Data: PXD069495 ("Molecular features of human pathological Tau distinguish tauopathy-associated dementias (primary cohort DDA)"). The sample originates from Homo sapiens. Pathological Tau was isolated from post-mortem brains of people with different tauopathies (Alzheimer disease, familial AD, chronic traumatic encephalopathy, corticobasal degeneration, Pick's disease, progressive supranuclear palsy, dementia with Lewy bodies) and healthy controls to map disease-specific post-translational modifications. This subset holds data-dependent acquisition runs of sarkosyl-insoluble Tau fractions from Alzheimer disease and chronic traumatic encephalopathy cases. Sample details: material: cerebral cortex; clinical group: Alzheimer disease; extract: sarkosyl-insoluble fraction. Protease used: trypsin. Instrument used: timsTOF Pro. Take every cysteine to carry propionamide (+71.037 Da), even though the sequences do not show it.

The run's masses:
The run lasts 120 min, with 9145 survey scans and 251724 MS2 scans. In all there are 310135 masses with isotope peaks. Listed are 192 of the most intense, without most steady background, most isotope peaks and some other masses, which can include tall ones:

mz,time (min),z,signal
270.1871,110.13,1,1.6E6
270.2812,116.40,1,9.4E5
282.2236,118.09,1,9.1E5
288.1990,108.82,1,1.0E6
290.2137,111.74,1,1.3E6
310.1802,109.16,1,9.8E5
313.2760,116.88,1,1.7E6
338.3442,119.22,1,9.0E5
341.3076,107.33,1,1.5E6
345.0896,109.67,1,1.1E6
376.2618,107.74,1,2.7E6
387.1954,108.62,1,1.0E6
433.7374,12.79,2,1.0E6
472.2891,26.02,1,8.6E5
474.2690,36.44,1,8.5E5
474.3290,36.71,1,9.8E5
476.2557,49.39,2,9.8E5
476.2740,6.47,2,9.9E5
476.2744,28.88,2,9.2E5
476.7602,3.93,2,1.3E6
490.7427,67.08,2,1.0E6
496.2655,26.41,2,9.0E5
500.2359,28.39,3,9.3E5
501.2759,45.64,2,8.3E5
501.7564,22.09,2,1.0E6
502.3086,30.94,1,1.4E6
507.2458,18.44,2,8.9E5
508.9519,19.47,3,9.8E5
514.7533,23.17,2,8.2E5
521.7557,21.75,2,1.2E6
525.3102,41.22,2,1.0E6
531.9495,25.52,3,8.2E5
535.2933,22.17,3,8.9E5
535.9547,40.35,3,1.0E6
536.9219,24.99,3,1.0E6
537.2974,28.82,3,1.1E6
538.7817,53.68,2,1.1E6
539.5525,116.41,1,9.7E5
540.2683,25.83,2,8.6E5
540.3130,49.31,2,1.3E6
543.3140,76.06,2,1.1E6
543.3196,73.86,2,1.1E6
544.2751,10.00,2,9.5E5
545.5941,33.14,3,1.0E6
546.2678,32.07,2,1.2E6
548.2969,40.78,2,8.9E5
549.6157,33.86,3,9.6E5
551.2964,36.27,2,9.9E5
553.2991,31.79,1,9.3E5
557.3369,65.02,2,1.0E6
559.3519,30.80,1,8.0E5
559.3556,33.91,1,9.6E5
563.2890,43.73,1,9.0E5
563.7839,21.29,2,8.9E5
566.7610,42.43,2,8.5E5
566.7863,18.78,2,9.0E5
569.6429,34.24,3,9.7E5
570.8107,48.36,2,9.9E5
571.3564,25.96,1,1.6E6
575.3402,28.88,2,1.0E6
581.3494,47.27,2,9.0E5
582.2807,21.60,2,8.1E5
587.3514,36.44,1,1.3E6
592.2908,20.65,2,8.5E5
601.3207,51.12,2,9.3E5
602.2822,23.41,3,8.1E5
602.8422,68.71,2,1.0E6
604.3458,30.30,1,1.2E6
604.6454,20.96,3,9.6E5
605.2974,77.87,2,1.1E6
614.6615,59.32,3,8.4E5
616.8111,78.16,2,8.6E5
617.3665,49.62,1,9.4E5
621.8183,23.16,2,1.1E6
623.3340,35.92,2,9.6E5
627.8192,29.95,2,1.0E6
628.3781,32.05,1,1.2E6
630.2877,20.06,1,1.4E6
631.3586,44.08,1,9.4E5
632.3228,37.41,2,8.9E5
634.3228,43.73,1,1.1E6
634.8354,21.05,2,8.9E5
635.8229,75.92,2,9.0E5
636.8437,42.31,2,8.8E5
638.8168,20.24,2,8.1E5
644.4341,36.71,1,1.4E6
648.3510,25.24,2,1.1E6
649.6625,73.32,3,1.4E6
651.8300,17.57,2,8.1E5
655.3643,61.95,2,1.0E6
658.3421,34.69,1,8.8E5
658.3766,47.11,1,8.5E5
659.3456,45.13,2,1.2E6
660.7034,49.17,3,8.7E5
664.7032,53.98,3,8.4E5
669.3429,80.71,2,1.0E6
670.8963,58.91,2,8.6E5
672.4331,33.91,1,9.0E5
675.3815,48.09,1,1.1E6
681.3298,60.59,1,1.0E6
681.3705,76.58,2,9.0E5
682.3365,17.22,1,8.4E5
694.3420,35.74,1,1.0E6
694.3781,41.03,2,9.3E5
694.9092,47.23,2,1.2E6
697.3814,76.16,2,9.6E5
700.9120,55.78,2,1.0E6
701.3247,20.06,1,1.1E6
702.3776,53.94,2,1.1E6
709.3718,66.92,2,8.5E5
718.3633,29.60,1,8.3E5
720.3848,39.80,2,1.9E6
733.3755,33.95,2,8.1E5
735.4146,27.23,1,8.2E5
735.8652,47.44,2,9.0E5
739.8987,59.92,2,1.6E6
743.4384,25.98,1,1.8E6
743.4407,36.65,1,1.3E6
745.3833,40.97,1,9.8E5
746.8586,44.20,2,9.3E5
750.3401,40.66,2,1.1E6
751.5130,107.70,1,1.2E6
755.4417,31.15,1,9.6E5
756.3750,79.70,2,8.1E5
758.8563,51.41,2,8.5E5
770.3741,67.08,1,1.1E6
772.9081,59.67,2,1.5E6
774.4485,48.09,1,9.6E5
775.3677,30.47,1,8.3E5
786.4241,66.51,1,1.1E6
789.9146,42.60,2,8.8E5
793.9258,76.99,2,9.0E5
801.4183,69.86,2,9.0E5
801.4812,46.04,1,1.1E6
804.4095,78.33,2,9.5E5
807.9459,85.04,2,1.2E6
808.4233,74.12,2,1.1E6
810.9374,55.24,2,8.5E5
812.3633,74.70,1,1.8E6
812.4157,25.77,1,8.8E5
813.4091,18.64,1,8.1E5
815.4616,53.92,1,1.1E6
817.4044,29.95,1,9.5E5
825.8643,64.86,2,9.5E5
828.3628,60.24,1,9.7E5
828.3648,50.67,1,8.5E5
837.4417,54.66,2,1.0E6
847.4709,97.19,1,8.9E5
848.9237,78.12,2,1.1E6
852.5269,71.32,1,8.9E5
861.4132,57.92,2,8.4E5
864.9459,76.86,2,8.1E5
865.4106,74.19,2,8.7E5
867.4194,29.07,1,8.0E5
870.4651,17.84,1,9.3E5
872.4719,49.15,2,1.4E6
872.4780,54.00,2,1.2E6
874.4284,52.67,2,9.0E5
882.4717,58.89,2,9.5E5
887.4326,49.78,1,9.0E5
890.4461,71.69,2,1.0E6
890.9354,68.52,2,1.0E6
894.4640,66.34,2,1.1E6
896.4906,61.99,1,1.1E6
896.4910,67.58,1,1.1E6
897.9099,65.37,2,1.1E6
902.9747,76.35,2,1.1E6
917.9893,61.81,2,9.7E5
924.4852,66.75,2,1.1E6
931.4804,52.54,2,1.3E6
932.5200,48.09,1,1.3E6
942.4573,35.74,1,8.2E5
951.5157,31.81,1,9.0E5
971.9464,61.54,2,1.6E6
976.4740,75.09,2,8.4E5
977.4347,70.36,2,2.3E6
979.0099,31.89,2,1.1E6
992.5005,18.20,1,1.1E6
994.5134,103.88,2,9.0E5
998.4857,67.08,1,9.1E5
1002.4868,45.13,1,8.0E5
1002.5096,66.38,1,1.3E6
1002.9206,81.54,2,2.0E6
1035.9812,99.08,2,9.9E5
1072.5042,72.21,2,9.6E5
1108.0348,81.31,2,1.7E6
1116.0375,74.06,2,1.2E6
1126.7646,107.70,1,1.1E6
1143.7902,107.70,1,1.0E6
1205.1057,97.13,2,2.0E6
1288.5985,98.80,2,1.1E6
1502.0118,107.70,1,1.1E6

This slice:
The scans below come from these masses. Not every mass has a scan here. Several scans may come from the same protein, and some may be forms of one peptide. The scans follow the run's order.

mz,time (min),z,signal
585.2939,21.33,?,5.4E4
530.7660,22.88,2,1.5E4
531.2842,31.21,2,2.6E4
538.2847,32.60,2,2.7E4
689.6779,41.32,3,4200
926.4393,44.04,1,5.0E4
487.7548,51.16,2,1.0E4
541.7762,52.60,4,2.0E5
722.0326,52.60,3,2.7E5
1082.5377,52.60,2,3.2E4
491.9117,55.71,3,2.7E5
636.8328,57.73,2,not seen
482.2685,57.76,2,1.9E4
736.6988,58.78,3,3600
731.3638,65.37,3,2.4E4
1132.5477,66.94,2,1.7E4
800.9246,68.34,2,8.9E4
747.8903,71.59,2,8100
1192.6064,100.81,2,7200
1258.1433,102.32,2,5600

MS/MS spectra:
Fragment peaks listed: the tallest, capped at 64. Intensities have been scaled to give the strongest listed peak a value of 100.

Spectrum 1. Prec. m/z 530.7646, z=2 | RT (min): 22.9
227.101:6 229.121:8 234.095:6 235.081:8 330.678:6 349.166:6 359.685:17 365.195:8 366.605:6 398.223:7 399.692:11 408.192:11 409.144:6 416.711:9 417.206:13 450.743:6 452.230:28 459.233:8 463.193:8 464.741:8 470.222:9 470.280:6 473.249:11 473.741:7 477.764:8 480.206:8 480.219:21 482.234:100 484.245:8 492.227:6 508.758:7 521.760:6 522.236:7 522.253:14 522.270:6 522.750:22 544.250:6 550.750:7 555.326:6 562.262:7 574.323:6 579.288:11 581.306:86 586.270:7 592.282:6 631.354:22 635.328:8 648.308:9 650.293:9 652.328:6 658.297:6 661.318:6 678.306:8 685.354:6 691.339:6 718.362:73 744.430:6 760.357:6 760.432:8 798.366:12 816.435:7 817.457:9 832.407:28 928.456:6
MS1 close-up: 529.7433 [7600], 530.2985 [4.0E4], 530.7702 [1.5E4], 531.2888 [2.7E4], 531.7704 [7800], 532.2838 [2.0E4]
Proposed peptides:
  N[Deamidated]LNHVSYGR	0.95
Annotated peaks:
mz,ion
482.23,y4
581.31,y5
718.36,y6
359.69,y6^2+
832.41,y7
416.71,y7^2+
473.25,y8^2+
229.12,b2
480.22,b4
579.29,b5
408.19,y7-NH3^2+
928.46,y8-NH3
464.74,y8-NH3^2+
463.19,b4-NH3
562.26,b5-NH3
648.31,b6-H2O
521.76,precursor-H2O^2+
522.25,precursor-NH3^2+
365.20,internal LNH

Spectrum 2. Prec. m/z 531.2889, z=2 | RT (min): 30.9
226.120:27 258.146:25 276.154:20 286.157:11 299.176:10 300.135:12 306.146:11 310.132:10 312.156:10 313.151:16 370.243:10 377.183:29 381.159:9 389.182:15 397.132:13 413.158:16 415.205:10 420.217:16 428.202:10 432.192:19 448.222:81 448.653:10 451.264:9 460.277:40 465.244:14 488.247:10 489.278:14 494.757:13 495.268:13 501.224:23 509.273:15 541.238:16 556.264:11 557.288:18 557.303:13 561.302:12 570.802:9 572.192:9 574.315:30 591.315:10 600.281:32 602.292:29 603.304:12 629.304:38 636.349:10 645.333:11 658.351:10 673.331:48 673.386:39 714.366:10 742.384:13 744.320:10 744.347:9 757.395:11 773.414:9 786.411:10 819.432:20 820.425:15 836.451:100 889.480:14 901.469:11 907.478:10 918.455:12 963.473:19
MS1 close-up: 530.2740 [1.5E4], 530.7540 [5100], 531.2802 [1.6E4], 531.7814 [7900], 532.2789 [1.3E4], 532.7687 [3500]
Proposed peptides:
  T[Dehydrated]AAYVNAIEK	0.85
Annotated peaks:
mz,ion
276.15,y2
460.28,y4
574.32,y5
673.39,y6
836.45,y7
907.48,y8
226.12,b3
389.18,b4
488.25,b5
602.29,b6
673.33,b7
786.41,b8
258.15,y2-H2O
557.29,y5-NH3
819.43,y7-NH3
889.48,y8-H2O
645.33,a7
306.15,internal AAY
377.18,internal YVN

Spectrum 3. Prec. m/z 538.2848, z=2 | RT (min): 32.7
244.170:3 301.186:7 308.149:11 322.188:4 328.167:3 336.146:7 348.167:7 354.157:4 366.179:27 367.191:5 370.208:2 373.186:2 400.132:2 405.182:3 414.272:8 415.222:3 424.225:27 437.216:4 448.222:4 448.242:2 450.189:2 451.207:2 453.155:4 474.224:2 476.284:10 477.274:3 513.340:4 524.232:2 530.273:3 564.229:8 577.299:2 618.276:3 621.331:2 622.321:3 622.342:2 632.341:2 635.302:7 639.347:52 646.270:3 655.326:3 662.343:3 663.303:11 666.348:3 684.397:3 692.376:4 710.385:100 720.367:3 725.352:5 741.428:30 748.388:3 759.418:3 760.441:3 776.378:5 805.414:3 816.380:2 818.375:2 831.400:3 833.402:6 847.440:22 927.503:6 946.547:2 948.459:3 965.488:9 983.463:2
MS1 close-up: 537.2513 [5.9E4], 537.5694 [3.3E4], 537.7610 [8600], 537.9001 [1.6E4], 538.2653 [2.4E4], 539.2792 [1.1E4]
Proposed peptides:
  DIHAYTSLR	0.99
Annotated peaks:
mz,ion
476.28,y4
639.35,y5
710.39,y6
847.44,y7
424.23,y7^2+
366.18,b3
437.22,b4
621.33,y5-H2O
622.32,y5-NH3
692.38,y6-H2O
415.22,y7-H2O^2+
348.17,b3-H2O
322.19,internal IHA

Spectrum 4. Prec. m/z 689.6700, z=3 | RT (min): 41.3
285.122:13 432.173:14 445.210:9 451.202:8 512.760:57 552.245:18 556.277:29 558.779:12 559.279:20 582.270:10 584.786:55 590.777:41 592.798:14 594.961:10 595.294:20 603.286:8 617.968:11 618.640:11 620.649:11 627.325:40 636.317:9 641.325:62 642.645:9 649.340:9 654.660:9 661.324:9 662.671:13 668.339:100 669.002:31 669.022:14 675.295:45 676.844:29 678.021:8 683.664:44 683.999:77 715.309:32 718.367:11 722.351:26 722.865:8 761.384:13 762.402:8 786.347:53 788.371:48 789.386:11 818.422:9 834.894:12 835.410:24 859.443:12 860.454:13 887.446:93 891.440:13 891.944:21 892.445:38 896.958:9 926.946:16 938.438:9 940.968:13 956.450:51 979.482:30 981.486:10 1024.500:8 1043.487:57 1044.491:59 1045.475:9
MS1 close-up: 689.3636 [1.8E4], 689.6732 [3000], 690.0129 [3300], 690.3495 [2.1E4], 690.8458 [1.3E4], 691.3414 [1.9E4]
Proposed peptides:
  SGASEKDIVHSGLAYTM[Oxidation]ER	0.99
Annotated peaks:
mz,ion
451.20,y3
552.25,y4
715.31,y5
786.35,y6
956.45,y8
1043.49,y9
590.78,y10^2+
818.42,y14^2+
617.97,y16^3+
432.17,b5
675.30,b7
788.37,b8
887.45,b9
1024.50,b10
512.76,b10^2+
556.28,b11^2+
584.79,b12^2+
641.33,b13^2+
676.84,b14^2+
722.35,y6-CH4SO
938.44,y8-H2O
979.48,y9-CH4SO
558.78,y10-CH4SO^2+
582.27,y10-NH3^2+
981.49,y18-H2O^2+
285.12,b4-H2O
668.34,b14-NH3^2+
683.66,precursor-H2O^3+
684.00,precursor-NH3^3+
1044.49,y9 M+1

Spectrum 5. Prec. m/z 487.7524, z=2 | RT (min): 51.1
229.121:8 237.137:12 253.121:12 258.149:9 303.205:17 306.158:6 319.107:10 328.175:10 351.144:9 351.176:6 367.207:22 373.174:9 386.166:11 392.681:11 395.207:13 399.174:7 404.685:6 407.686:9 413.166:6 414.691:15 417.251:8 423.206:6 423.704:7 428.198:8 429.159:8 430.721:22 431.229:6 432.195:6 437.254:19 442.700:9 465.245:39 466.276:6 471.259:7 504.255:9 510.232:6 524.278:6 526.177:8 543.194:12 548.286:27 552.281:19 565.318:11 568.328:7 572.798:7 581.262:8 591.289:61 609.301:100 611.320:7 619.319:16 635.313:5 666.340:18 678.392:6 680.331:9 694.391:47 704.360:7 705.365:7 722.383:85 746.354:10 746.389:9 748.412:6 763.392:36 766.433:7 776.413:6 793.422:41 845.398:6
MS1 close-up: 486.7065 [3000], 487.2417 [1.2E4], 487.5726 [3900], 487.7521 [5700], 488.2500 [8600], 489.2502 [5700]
Proposed peptides:
  DIVHSGLAY	0.98
Annotated peaks:
mz,ion
253.12,y2
746.39,y7
229.12,b2
465.25,b4
552.28,b5
609.30,b6
722.38,b7
793.42,b8
591.29,b6-H2O
704.36,b7-H2O
437.25,a4
694.39,a7
395.21,internal HSGL

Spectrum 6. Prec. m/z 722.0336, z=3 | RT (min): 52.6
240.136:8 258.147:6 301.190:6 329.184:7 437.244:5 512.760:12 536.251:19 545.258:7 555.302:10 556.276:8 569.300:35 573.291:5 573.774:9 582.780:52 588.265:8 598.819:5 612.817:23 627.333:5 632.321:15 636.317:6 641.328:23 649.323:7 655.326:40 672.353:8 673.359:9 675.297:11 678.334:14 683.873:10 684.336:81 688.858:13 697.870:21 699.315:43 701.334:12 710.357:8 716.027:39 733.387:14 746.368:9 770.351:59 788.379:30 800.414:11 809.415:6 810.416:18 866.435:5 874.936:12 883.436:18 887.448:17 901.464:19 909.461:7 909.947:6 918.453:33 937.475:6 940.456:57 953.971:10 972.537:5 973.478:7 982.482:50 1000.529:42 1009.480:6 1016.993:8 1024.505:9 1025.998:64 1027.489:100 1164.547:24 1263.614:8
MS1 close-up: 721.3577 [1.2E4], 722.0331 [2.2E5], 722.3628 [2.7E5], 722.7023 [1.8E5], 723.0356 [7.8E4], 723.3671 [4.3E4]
Proposed peptides:
  ISGASEKDIVHSGLAYTMER	0.99
Annotated peaks:
mz,ion
536.25,y4
699.32,y5
770.35,y6
883.44,y7
940.46,y8
1027.49,y9
1164.55,y10
582.78,y10^2+
1263.61,y11
688.86,y12^2+
746.37,y13^2+
810.42,y14^2+
874.94,y15^2+
918.45,y16^2+
953.97,y17^2+
636.32,y17^3+
982.48,y18^2+
655.33,y18^3+
1026.00,y19^2+
684.34,y19^3+
258.15,b3
329.18,b4
545.26,b6
673.36,b7
788.38,b8
901.46,b9
1000.53,b10
569.30,b11^2+
612.82,b12^2+
641.33,b13^2+
697.87,b14^2+
733.39,b15^2+
1009.48,y9-H2O
573.77,y10-H2O^2+
909.95,y16-NH3^2+
973.48,y18-H2O^2+
1016.99,y19-H2O^2+
240.14,b3-H2O
301.19,a4
972.54,a10
716.03,precursor-H2O^3+

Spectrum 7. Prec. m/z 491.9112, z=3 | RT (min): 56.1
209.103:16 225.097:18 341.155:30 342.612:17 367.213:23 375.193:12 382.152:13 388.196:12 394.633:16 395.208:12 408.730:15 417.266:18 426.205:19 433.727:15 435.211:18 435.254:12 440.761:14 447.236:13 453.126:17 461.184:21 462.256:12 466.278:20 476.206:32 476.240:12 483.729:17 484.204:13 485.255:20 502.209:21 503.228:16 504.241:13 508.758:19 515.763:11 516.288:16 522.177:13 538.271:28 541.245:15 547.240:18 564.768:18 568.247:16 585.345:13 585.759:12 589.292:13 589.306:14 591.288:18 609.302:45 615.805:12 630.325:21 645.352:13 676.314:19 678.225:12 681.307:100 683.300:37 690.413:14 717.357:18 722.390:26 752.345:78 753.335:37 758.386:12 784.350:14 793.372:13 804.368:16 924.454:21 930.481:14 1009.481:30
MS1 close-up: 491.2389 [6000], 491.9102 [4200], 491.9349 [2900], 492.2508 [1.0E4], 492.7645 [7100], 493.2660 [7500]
Proposed peptides:
  DIVHSGLAYT[Dehydrated]MER	0.35
Annotated peaks:
mz,ion
681.31,y5
341.16,y5^2+
752.35,y6
1009.48,y9
609.30,b6
722.39,b7
209.10,y3-H2O^2+
564.77,y10-H2O^2+
447.24,b4-H2O
591.29,b6-H2O
395.21,internal HSGL

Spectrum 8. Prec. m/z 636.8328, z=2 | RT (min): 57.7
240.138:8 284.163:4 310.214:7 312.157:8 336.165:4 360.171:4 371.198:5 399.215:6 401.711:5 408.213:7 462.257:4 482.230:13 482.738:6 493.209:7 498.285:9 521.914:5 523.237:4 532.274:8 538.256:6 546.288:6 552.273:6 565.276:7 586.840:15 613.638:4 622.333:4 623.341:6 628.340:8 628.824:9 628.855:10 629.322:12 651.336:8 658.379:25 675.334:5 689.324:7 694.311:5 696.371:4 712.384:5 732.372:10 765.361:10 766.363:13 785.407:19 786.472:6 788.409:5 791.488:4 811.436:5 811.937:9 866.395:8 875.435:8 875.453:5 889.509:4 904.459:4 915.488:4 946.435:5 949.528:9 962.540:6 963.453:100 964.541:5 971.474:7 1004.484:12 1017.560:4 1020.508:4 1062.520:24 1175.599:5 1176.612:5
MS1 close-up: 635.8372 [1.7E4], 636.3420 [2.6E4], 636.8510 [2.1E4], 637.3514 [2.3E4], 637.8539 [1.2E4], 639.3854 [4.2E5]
Proposed peptides:
  PIVPTAEFQDR	0.99
Annotated peaks:
mz,ion
565.28,y4
694.31,y5
765.36,y6
866.40,y7
963.45,y8
482.23,y8^2+
1062.52,y9
1175.60,y10
310.21,b3
946.44,y8-NH3
1176.61,y10 M+1

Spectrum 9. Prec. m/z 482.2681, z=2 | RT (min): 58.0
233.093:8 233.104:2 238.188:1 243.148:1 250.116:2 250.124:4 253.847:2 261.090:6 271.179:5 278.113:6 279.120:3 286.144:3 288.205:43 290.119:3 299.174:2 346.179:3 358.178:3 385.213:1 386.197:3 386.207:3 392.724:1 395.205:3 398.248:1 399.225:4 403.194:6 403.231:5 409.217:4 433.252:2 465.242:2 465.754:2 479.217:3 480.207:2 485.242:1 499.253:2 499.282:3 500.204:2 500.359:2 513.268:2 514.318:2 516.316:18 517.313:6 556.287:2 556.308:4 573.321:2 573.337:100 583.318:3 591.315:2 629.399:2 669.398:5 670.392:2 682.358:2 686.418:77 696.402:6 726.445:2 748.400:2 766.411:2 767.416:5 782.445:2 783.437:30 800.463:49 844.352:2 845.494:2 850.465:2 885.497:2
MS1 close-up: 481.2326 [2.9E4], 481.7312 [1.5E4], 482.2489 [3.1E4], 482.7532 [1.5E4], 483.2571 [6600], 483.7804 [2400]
Proposed peptides:
  YNLGLDLR	0.99
Annotated peaks:
mz,ion
288.21,y2
403.23,y3
516.32,y4
573.34,y5
686.42,y6
800.46,y7
278.11,b2
271.18,y2-NH3
386.21,y3-NH3
499.28,y4-NH3
556.31,y5-NH3
669.40,y6-NH3
782.45,y7-H2O
783.44,y7-NH3
261.09,b2-NH3
250.12,a2
399.23,internal LGLD

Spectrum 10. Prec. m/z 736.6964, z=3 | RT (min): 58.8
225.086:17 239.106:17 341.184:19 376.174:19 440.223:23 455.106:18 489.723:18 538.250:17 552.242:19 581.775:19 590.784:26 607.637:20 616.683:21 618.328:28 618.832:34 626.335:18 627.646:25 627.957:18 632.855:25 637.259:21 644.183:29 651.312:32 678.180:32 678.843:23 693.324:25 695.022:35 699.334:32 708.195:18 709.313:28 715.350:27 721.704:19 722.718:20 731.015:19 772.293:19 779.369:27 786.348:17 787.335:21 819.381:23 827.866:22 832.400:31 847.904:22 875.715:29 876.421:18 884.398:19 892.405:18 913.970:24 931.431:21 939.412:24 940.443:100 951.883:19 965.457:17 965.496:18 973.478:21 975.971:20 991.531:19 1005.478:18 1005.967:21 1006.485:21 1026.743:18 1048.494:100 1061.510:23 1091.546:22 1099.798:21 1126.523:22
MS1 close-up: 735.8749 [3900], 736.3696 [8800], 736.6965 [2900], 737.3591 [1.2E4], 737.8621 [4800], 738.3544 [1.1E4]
Proposed peptides:
  ISGASEK[Formyl]DIVHSGLAYTM[Oxidation]ER	0.30
  ISGASEKDIVHS[Formyl]GLAYTM[Oxidation]ER	0.05
Positional isomers that this scan does not fully resolve.
Annotated peaks (best match):
mz,ion
552.24,y4
786.35,y6
590.78,y10^2+
832.40,y14^2+
940.44,y16^2+
975.97,y17^2+
651.31,y5-CH4SO
939.41,y8-NH3
581.78,y10-H2O^2+
931.43,y16-H2O^2+
731.02,precursor-NH3^3+

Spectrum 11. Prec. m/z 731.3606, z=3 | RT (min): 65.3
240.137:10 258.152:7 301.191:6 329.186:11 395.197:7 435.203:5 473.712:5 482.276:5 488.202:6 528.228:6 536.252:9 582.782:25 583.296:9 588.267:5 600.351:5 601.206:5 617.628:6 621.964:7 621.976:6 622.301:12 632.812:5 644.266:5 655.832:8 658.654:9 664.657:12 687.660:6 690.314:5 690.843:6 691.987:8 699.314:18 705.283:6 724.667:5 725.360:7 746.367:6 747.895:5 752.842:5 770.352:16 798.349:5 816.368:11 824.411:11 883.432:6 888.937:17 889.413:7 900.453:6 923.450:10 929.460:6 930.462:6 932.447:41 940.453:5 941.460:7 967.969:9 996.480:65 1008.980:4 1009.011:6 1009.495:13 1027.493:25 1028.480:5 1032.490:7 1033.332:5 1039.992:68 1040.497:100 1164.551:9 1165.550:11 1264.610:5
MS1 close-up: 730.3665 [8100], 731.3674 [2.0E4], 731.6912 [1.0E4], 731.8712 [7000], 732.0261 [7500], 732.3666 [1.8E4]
Compared with scan 6, the neutral mass is about 27.98 Da heavier. Shared peaks include that scan's y5, y6, y7, y8, y9, y10, y10^2+ and y13^2+. Moved by the same mass, divided by the ion's charge: scan 6's b8 to 816.37, b9 to 929.46, b11^2+ to 583.30, y14^2+ to 824.41, y15^2+ to 888.94.
Proposed peptides:
  ISGASEK[Formyl]DIVHSGLAYTMER	0.85
Annotated peaks:
mz,ion
435.20,y3
536.25,y4
699.31,y5
770.35,y6
883.43,y7
940.45,y8
1027.49,y9
1164.55,y10
582.78,y10^2+
746.37,y13^2+
824.41,y14^2+
888.94,y15^2+
932.45,y16^2+
967.97,y17^2+
996.48,y18^2+
664.66,y18^3+
1039.99,y19^2+
329.19,b4
816.37,b8
929.46,b9
583.30,b11^2+
1009.50,b19^2+
923.45,y16-H2O^2+
240.14,b3-H2O
725.36,precursor-H2O^3+
488.20,internal SEK[Formyl]D
930.46,b9 M+1
1040.50,y19^2+ M+1
1165.55,y10 M+1

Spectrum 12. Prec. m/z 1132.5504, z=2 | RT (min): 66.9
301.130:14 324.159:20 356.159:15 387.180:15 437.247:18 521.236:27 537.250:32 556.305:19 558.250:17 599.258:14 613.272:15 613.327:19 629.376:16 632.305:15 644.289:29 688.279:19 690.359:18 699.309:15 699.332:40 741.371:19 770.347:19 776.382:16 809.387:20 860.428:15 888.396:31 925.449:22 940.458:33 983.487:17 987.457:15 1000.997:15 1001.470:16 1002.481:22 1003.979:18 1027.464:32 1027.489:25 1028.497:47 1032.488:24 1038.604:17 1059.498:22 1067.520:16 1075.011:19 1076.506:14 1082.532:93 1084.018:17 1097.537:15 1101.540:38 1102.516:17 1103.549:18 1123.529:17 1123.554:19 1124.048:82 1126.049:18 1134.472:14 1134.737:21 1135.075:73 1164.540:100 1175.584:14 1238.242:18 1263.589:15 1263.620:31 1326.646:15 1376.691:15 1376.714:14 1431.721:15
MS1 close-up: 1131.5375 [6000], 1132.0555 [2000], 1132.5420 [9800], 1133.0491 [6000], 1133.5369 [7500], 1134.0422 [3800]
Against scan 6, the neutral mass is about 100.01 Da heavier. The peaks in common include that scan's y5, y6, y8, y9, y10 and y11. Moved by the same mass, divided by the ion's charge: that scan's b8 to 888.40, b9 to 1001.47, y14^2+ to 860.43, y17^2+ to 1003.98, y18^2+ to 1032.49.
Proposed peptides:
  ISGASEK[Succinyl]DIVHSGLAYTMER	0.85
Annotated peaks:
mz,ion
699.31,y5
770.35,y6
940.46,y8
1027.49,y9
1164.54,y10
1263.62,y11
632.31,y11^2+
1376.69,y12
860.43,y14^2+
1003.98,y17^2+
1032.49,y18^2+
888.40,b8
1001.47,b9
983.49,b9-H2O
1082.53,b10-H2O
1123.55,precursor-H2O^2+
1124.05,precursor-NH3^2+

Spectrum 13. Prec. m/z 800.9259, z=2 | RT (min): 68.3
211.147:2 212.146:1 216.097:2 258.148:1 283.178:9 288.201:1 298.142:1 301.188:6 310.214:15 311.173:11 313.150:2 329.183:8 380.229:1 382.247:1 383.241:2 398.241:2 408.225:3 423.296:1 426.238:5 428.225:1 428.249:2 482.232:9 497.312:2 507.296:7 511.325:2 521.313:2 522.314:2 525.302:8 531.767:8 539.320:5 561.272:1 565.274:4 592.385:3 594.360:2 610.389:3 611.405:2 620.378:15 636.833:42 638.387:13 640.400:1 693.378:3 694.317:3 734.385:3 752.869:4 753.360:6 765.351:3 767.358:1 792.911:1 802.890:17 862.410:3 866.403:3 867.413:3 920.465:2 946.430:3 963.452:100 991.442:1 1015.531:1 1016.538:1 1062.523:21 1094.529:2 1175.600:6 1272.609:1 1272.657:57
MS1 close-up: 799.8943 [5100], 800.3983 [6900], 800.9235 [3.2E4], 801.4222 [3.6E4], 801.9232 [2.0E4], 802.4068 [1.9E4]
Against scan 8, this peptide measures about 328.19 Da heavier. Shared peaks include that scan's y4, y5, y6, y7, y8, y8^2+, y9 and y10. Shifted by that mass: scan 8's b3 to 638.39 (b7 here).
Proposed peptides:
  GGTIPIVPTAEFQDR	0.99
Annotated peaks:
mz,ion
565.27,y4
694.32,y5
765.35,y6
866.40,y7
963.45,y8
482.23,y8^2+
1062.52,y9
531.77,y9^2+
1175.60,y10
1272.66,y11
636.83,y11^2+
693.38,y12^2+
216.10,b3
329.18,b4
426.24,b5
539.32,b6
638.39,b7
946.43,y8-NH3
311.17,b4-H2O
408.23,b5-H2O
521.31,b6-H2O
620.38,b7-H2O
301.19,a4
398.24,a5
511.33,a6
610.39,a7
211.15,internal IP
310.21,internal PIV
423.30,internal IPIV

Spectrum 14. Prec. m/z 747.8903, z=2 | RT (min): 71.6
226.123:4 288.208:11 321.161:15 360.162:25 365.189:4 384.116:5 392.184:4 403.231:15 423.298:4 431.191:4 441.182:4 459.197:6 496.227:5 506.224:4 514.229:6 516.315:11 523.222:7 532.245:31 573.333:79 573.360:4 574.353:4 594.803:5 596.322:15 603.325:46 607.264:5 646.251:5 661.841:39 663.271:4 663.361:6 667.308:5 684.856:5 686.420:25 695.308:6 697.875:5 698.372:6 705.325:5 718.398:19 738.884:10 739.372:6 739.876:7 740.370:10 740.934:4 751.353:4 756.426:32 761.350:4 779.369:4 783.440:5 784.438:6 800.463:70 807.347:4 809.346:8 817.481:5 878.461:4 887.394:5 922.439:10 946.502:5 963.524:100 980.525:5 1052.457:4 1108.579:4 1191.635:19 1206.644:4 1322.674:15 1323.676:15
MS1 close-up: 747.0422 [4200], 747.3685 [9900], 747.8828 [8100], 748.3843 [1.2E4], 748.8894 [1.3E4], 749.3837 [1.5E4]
Compared with scan 9, the neutral mass is about 531.24 Da heavier. The peaks in common include that scan's y2, y3, y4, y5, y6 and y7. Shifted by that mass: scan 9's b2 to 809.35 (b6 here).
Proposed peptides:
  TAMK[Succinyl]YNLGLDLR	0.90
Annotated peaks:
mz,ion
288.21,y2
403.23,y3
516.32,y4
573.33,y5
686.42,y6
800.46,y7
963.52,y8
1191.64,y9
596.32,y9^2+
1322.67,y10
661.84,y10^2+
532.25,b4
695.31,b5
809.35,b6
922.44,b7
783.44,y7-NH3
946.50,y8-NH3
514.23,b4-H2O
667.31,a5
738.88,precursor-H2O^2+
739.37,precursor-NH3^2+
360.16,internal MK[Succinyl]
392.18,internal K[Succinyl]Y
506.22,internal K[Succinyl]YN
523.22,internal MK[Succinyl]Y
739.88,precursor-NH3^2+ M+1
1323.68,y10 M+1

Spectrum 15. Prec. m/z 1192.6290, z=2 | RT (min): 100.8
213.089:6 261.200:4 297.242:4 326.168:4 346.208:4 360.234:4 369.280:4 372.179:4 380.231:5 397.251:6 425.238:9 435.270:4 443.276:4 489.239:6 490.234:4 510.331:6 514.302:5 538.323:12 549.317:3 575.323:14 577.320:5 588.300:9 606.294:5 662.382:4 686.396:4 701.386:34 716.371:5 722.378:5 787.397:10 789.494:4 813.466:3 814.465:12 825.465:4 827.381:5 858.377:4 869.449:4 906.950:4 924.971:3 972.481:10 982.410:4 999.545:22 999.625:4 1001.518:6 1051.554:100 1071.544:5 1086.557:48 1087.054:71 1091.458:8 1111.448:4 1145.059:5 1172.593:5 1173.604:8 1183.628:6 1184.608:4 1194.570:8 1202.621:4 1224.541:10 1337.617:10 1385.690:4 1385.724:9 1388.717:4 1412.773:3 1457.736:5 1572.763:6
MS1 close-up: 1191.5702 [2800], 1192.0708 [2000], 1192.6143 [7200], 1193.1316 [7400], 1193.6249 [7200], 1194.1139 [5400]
Proposed peptides:
  VIPDLYLNAGGVTVSYFEWLK	0.99
Annotated peaks:
mz,ion
575.32,y4
722.38,y5
972.48,y7
1071.54,y8
1172.59,y9
1385.72,y12
1086.56,y19^2+
425.24,b4
538.32,b5
701.39,b6
814.47,b7
999.55,b9
1412.77,b14
1183.63,precursor-H2O^2+
326.17,internal IPD
1087.05,y19^2+ M+1

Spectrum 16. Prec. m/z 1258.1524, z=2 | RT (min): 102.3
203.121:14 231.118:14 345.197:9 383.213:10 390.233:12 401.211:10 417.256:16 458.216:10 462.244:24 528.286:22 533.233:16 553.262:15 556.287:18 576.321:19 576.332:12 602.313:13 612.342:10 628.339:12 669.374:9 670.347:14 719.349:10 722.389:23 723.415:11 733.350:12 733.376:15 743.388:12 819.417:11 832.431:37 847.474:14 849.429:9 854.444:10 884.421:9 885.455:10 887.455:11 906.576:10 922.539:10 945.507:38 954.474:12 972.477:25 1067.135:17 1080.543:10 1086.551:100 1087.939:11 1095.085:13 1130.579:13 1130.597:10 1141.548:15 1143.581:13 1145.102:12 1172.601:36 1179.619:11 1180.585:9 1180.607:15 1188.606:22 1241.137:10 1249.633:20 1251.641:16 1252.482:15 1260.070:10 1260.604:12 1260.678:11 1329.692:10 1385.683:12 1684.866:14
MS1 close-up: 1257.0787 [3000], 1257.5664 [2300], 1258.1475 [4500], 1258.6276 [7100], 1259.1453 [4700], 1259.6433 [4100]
Compared with scan 15, the neutral mass is about 131.05 Da heavier. Recurring here: scan 15's y5, y7, y9 and y19^2+. Moved by the same mass: that scan's b4 to 556.29 (b5 here), b5 to 669.37 (b6 here), b6 to 832.43 (b7 here), b7 to 945.51 (b8 here), b9 to 1130.60 (b10 here).
Proposed peptides:
  MVIPDLYLNAGGVTVSYFEWLK	0.99
Annotated peaks:
mz,ion
722.39,y5
885.46,y6
972.48,y7
1172.60,y9
1385.68,y12
1086.55,y19^2+
231.12,b2
556.29,b5
669.37,b6
832.43,b7
945.51,b8
1130.60,b10
954.47,y7-H2O
203.12,a2
528.29,a5
1249.63,precursor-NH3^2+

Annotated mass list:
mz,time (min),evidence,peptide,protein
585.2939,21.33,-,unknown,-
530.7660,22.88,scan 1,N[Deamidated]LNHVSYGR,GLUD1 (or a close relative)
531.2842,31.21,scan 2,T[Dehydrated]AAYVNAIEK,GLUD1 (or a close relative)
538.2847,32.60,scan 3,DIHAYTSLR,ZFYVE21
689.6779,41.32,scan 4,SGASEKDIVHSGLAYTM[Oxidation]ER,GLUD1
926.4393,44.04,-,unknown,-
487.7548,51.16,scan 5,DIVHSGLAY,GLUD1
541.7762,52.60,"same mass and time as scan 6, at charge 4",ISGASEKDIVHSGLAYTMER,GLUD1
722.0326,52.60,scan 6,ISGASEKDIVHSGLAYTMER,GLUD1
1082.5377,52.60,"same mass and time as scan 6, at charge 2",ISGASEKDIVHSGLAYTMER,GLUD1
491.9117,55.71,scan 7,DIVHSGLAYT[Dehydrated]MER (only a guess),"GLUD1, if the peptide is right"
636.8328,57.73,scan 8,PIVPTAEFQDR,GLUD1
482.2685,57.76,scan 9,YNLGLDLR,GLUD1 (or a close relative)
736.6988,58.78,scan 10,ISGASEK[Formyl]DIVHSGLAYTM[Oxidation]ER (only a guess),"GLUD1, if the peptide is right"
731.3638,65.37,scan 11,ISGASEK[Formyl]DIVHSGLAYTMER,GLUD1
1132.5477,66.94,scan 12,ISGASEK[Succinyl]DIVHSGLAYTMER,GLUD1
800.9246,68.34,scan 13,GGTIPIVPTAEFQDR,GLUD1
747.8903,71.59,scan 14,TAMK[Succinyl]YNLGLDLR,GLUD1 (or a close relative)
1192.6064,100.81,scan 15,VIPDLYLNAGGVTVSYFEWLK,GLUD1 (or a close relative)
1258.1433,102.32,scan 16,MVIPDLYLNAGGVTVSYFEWLK,GLUD1

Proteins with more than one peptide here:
- Scans 1, 2, 4, 5, 6, 8, 9, 11, 12, 13, 14, 15 and 16: 11 peptides of Glutamate dehydrogenase 1, mitochondrial (GLUD1, P00367). These scans cover residues 423-453, 482-516 and 524-545 of its 558 residues. 5 of the peptides could also come from a close relative. Scans 7 and 10 may belong here too.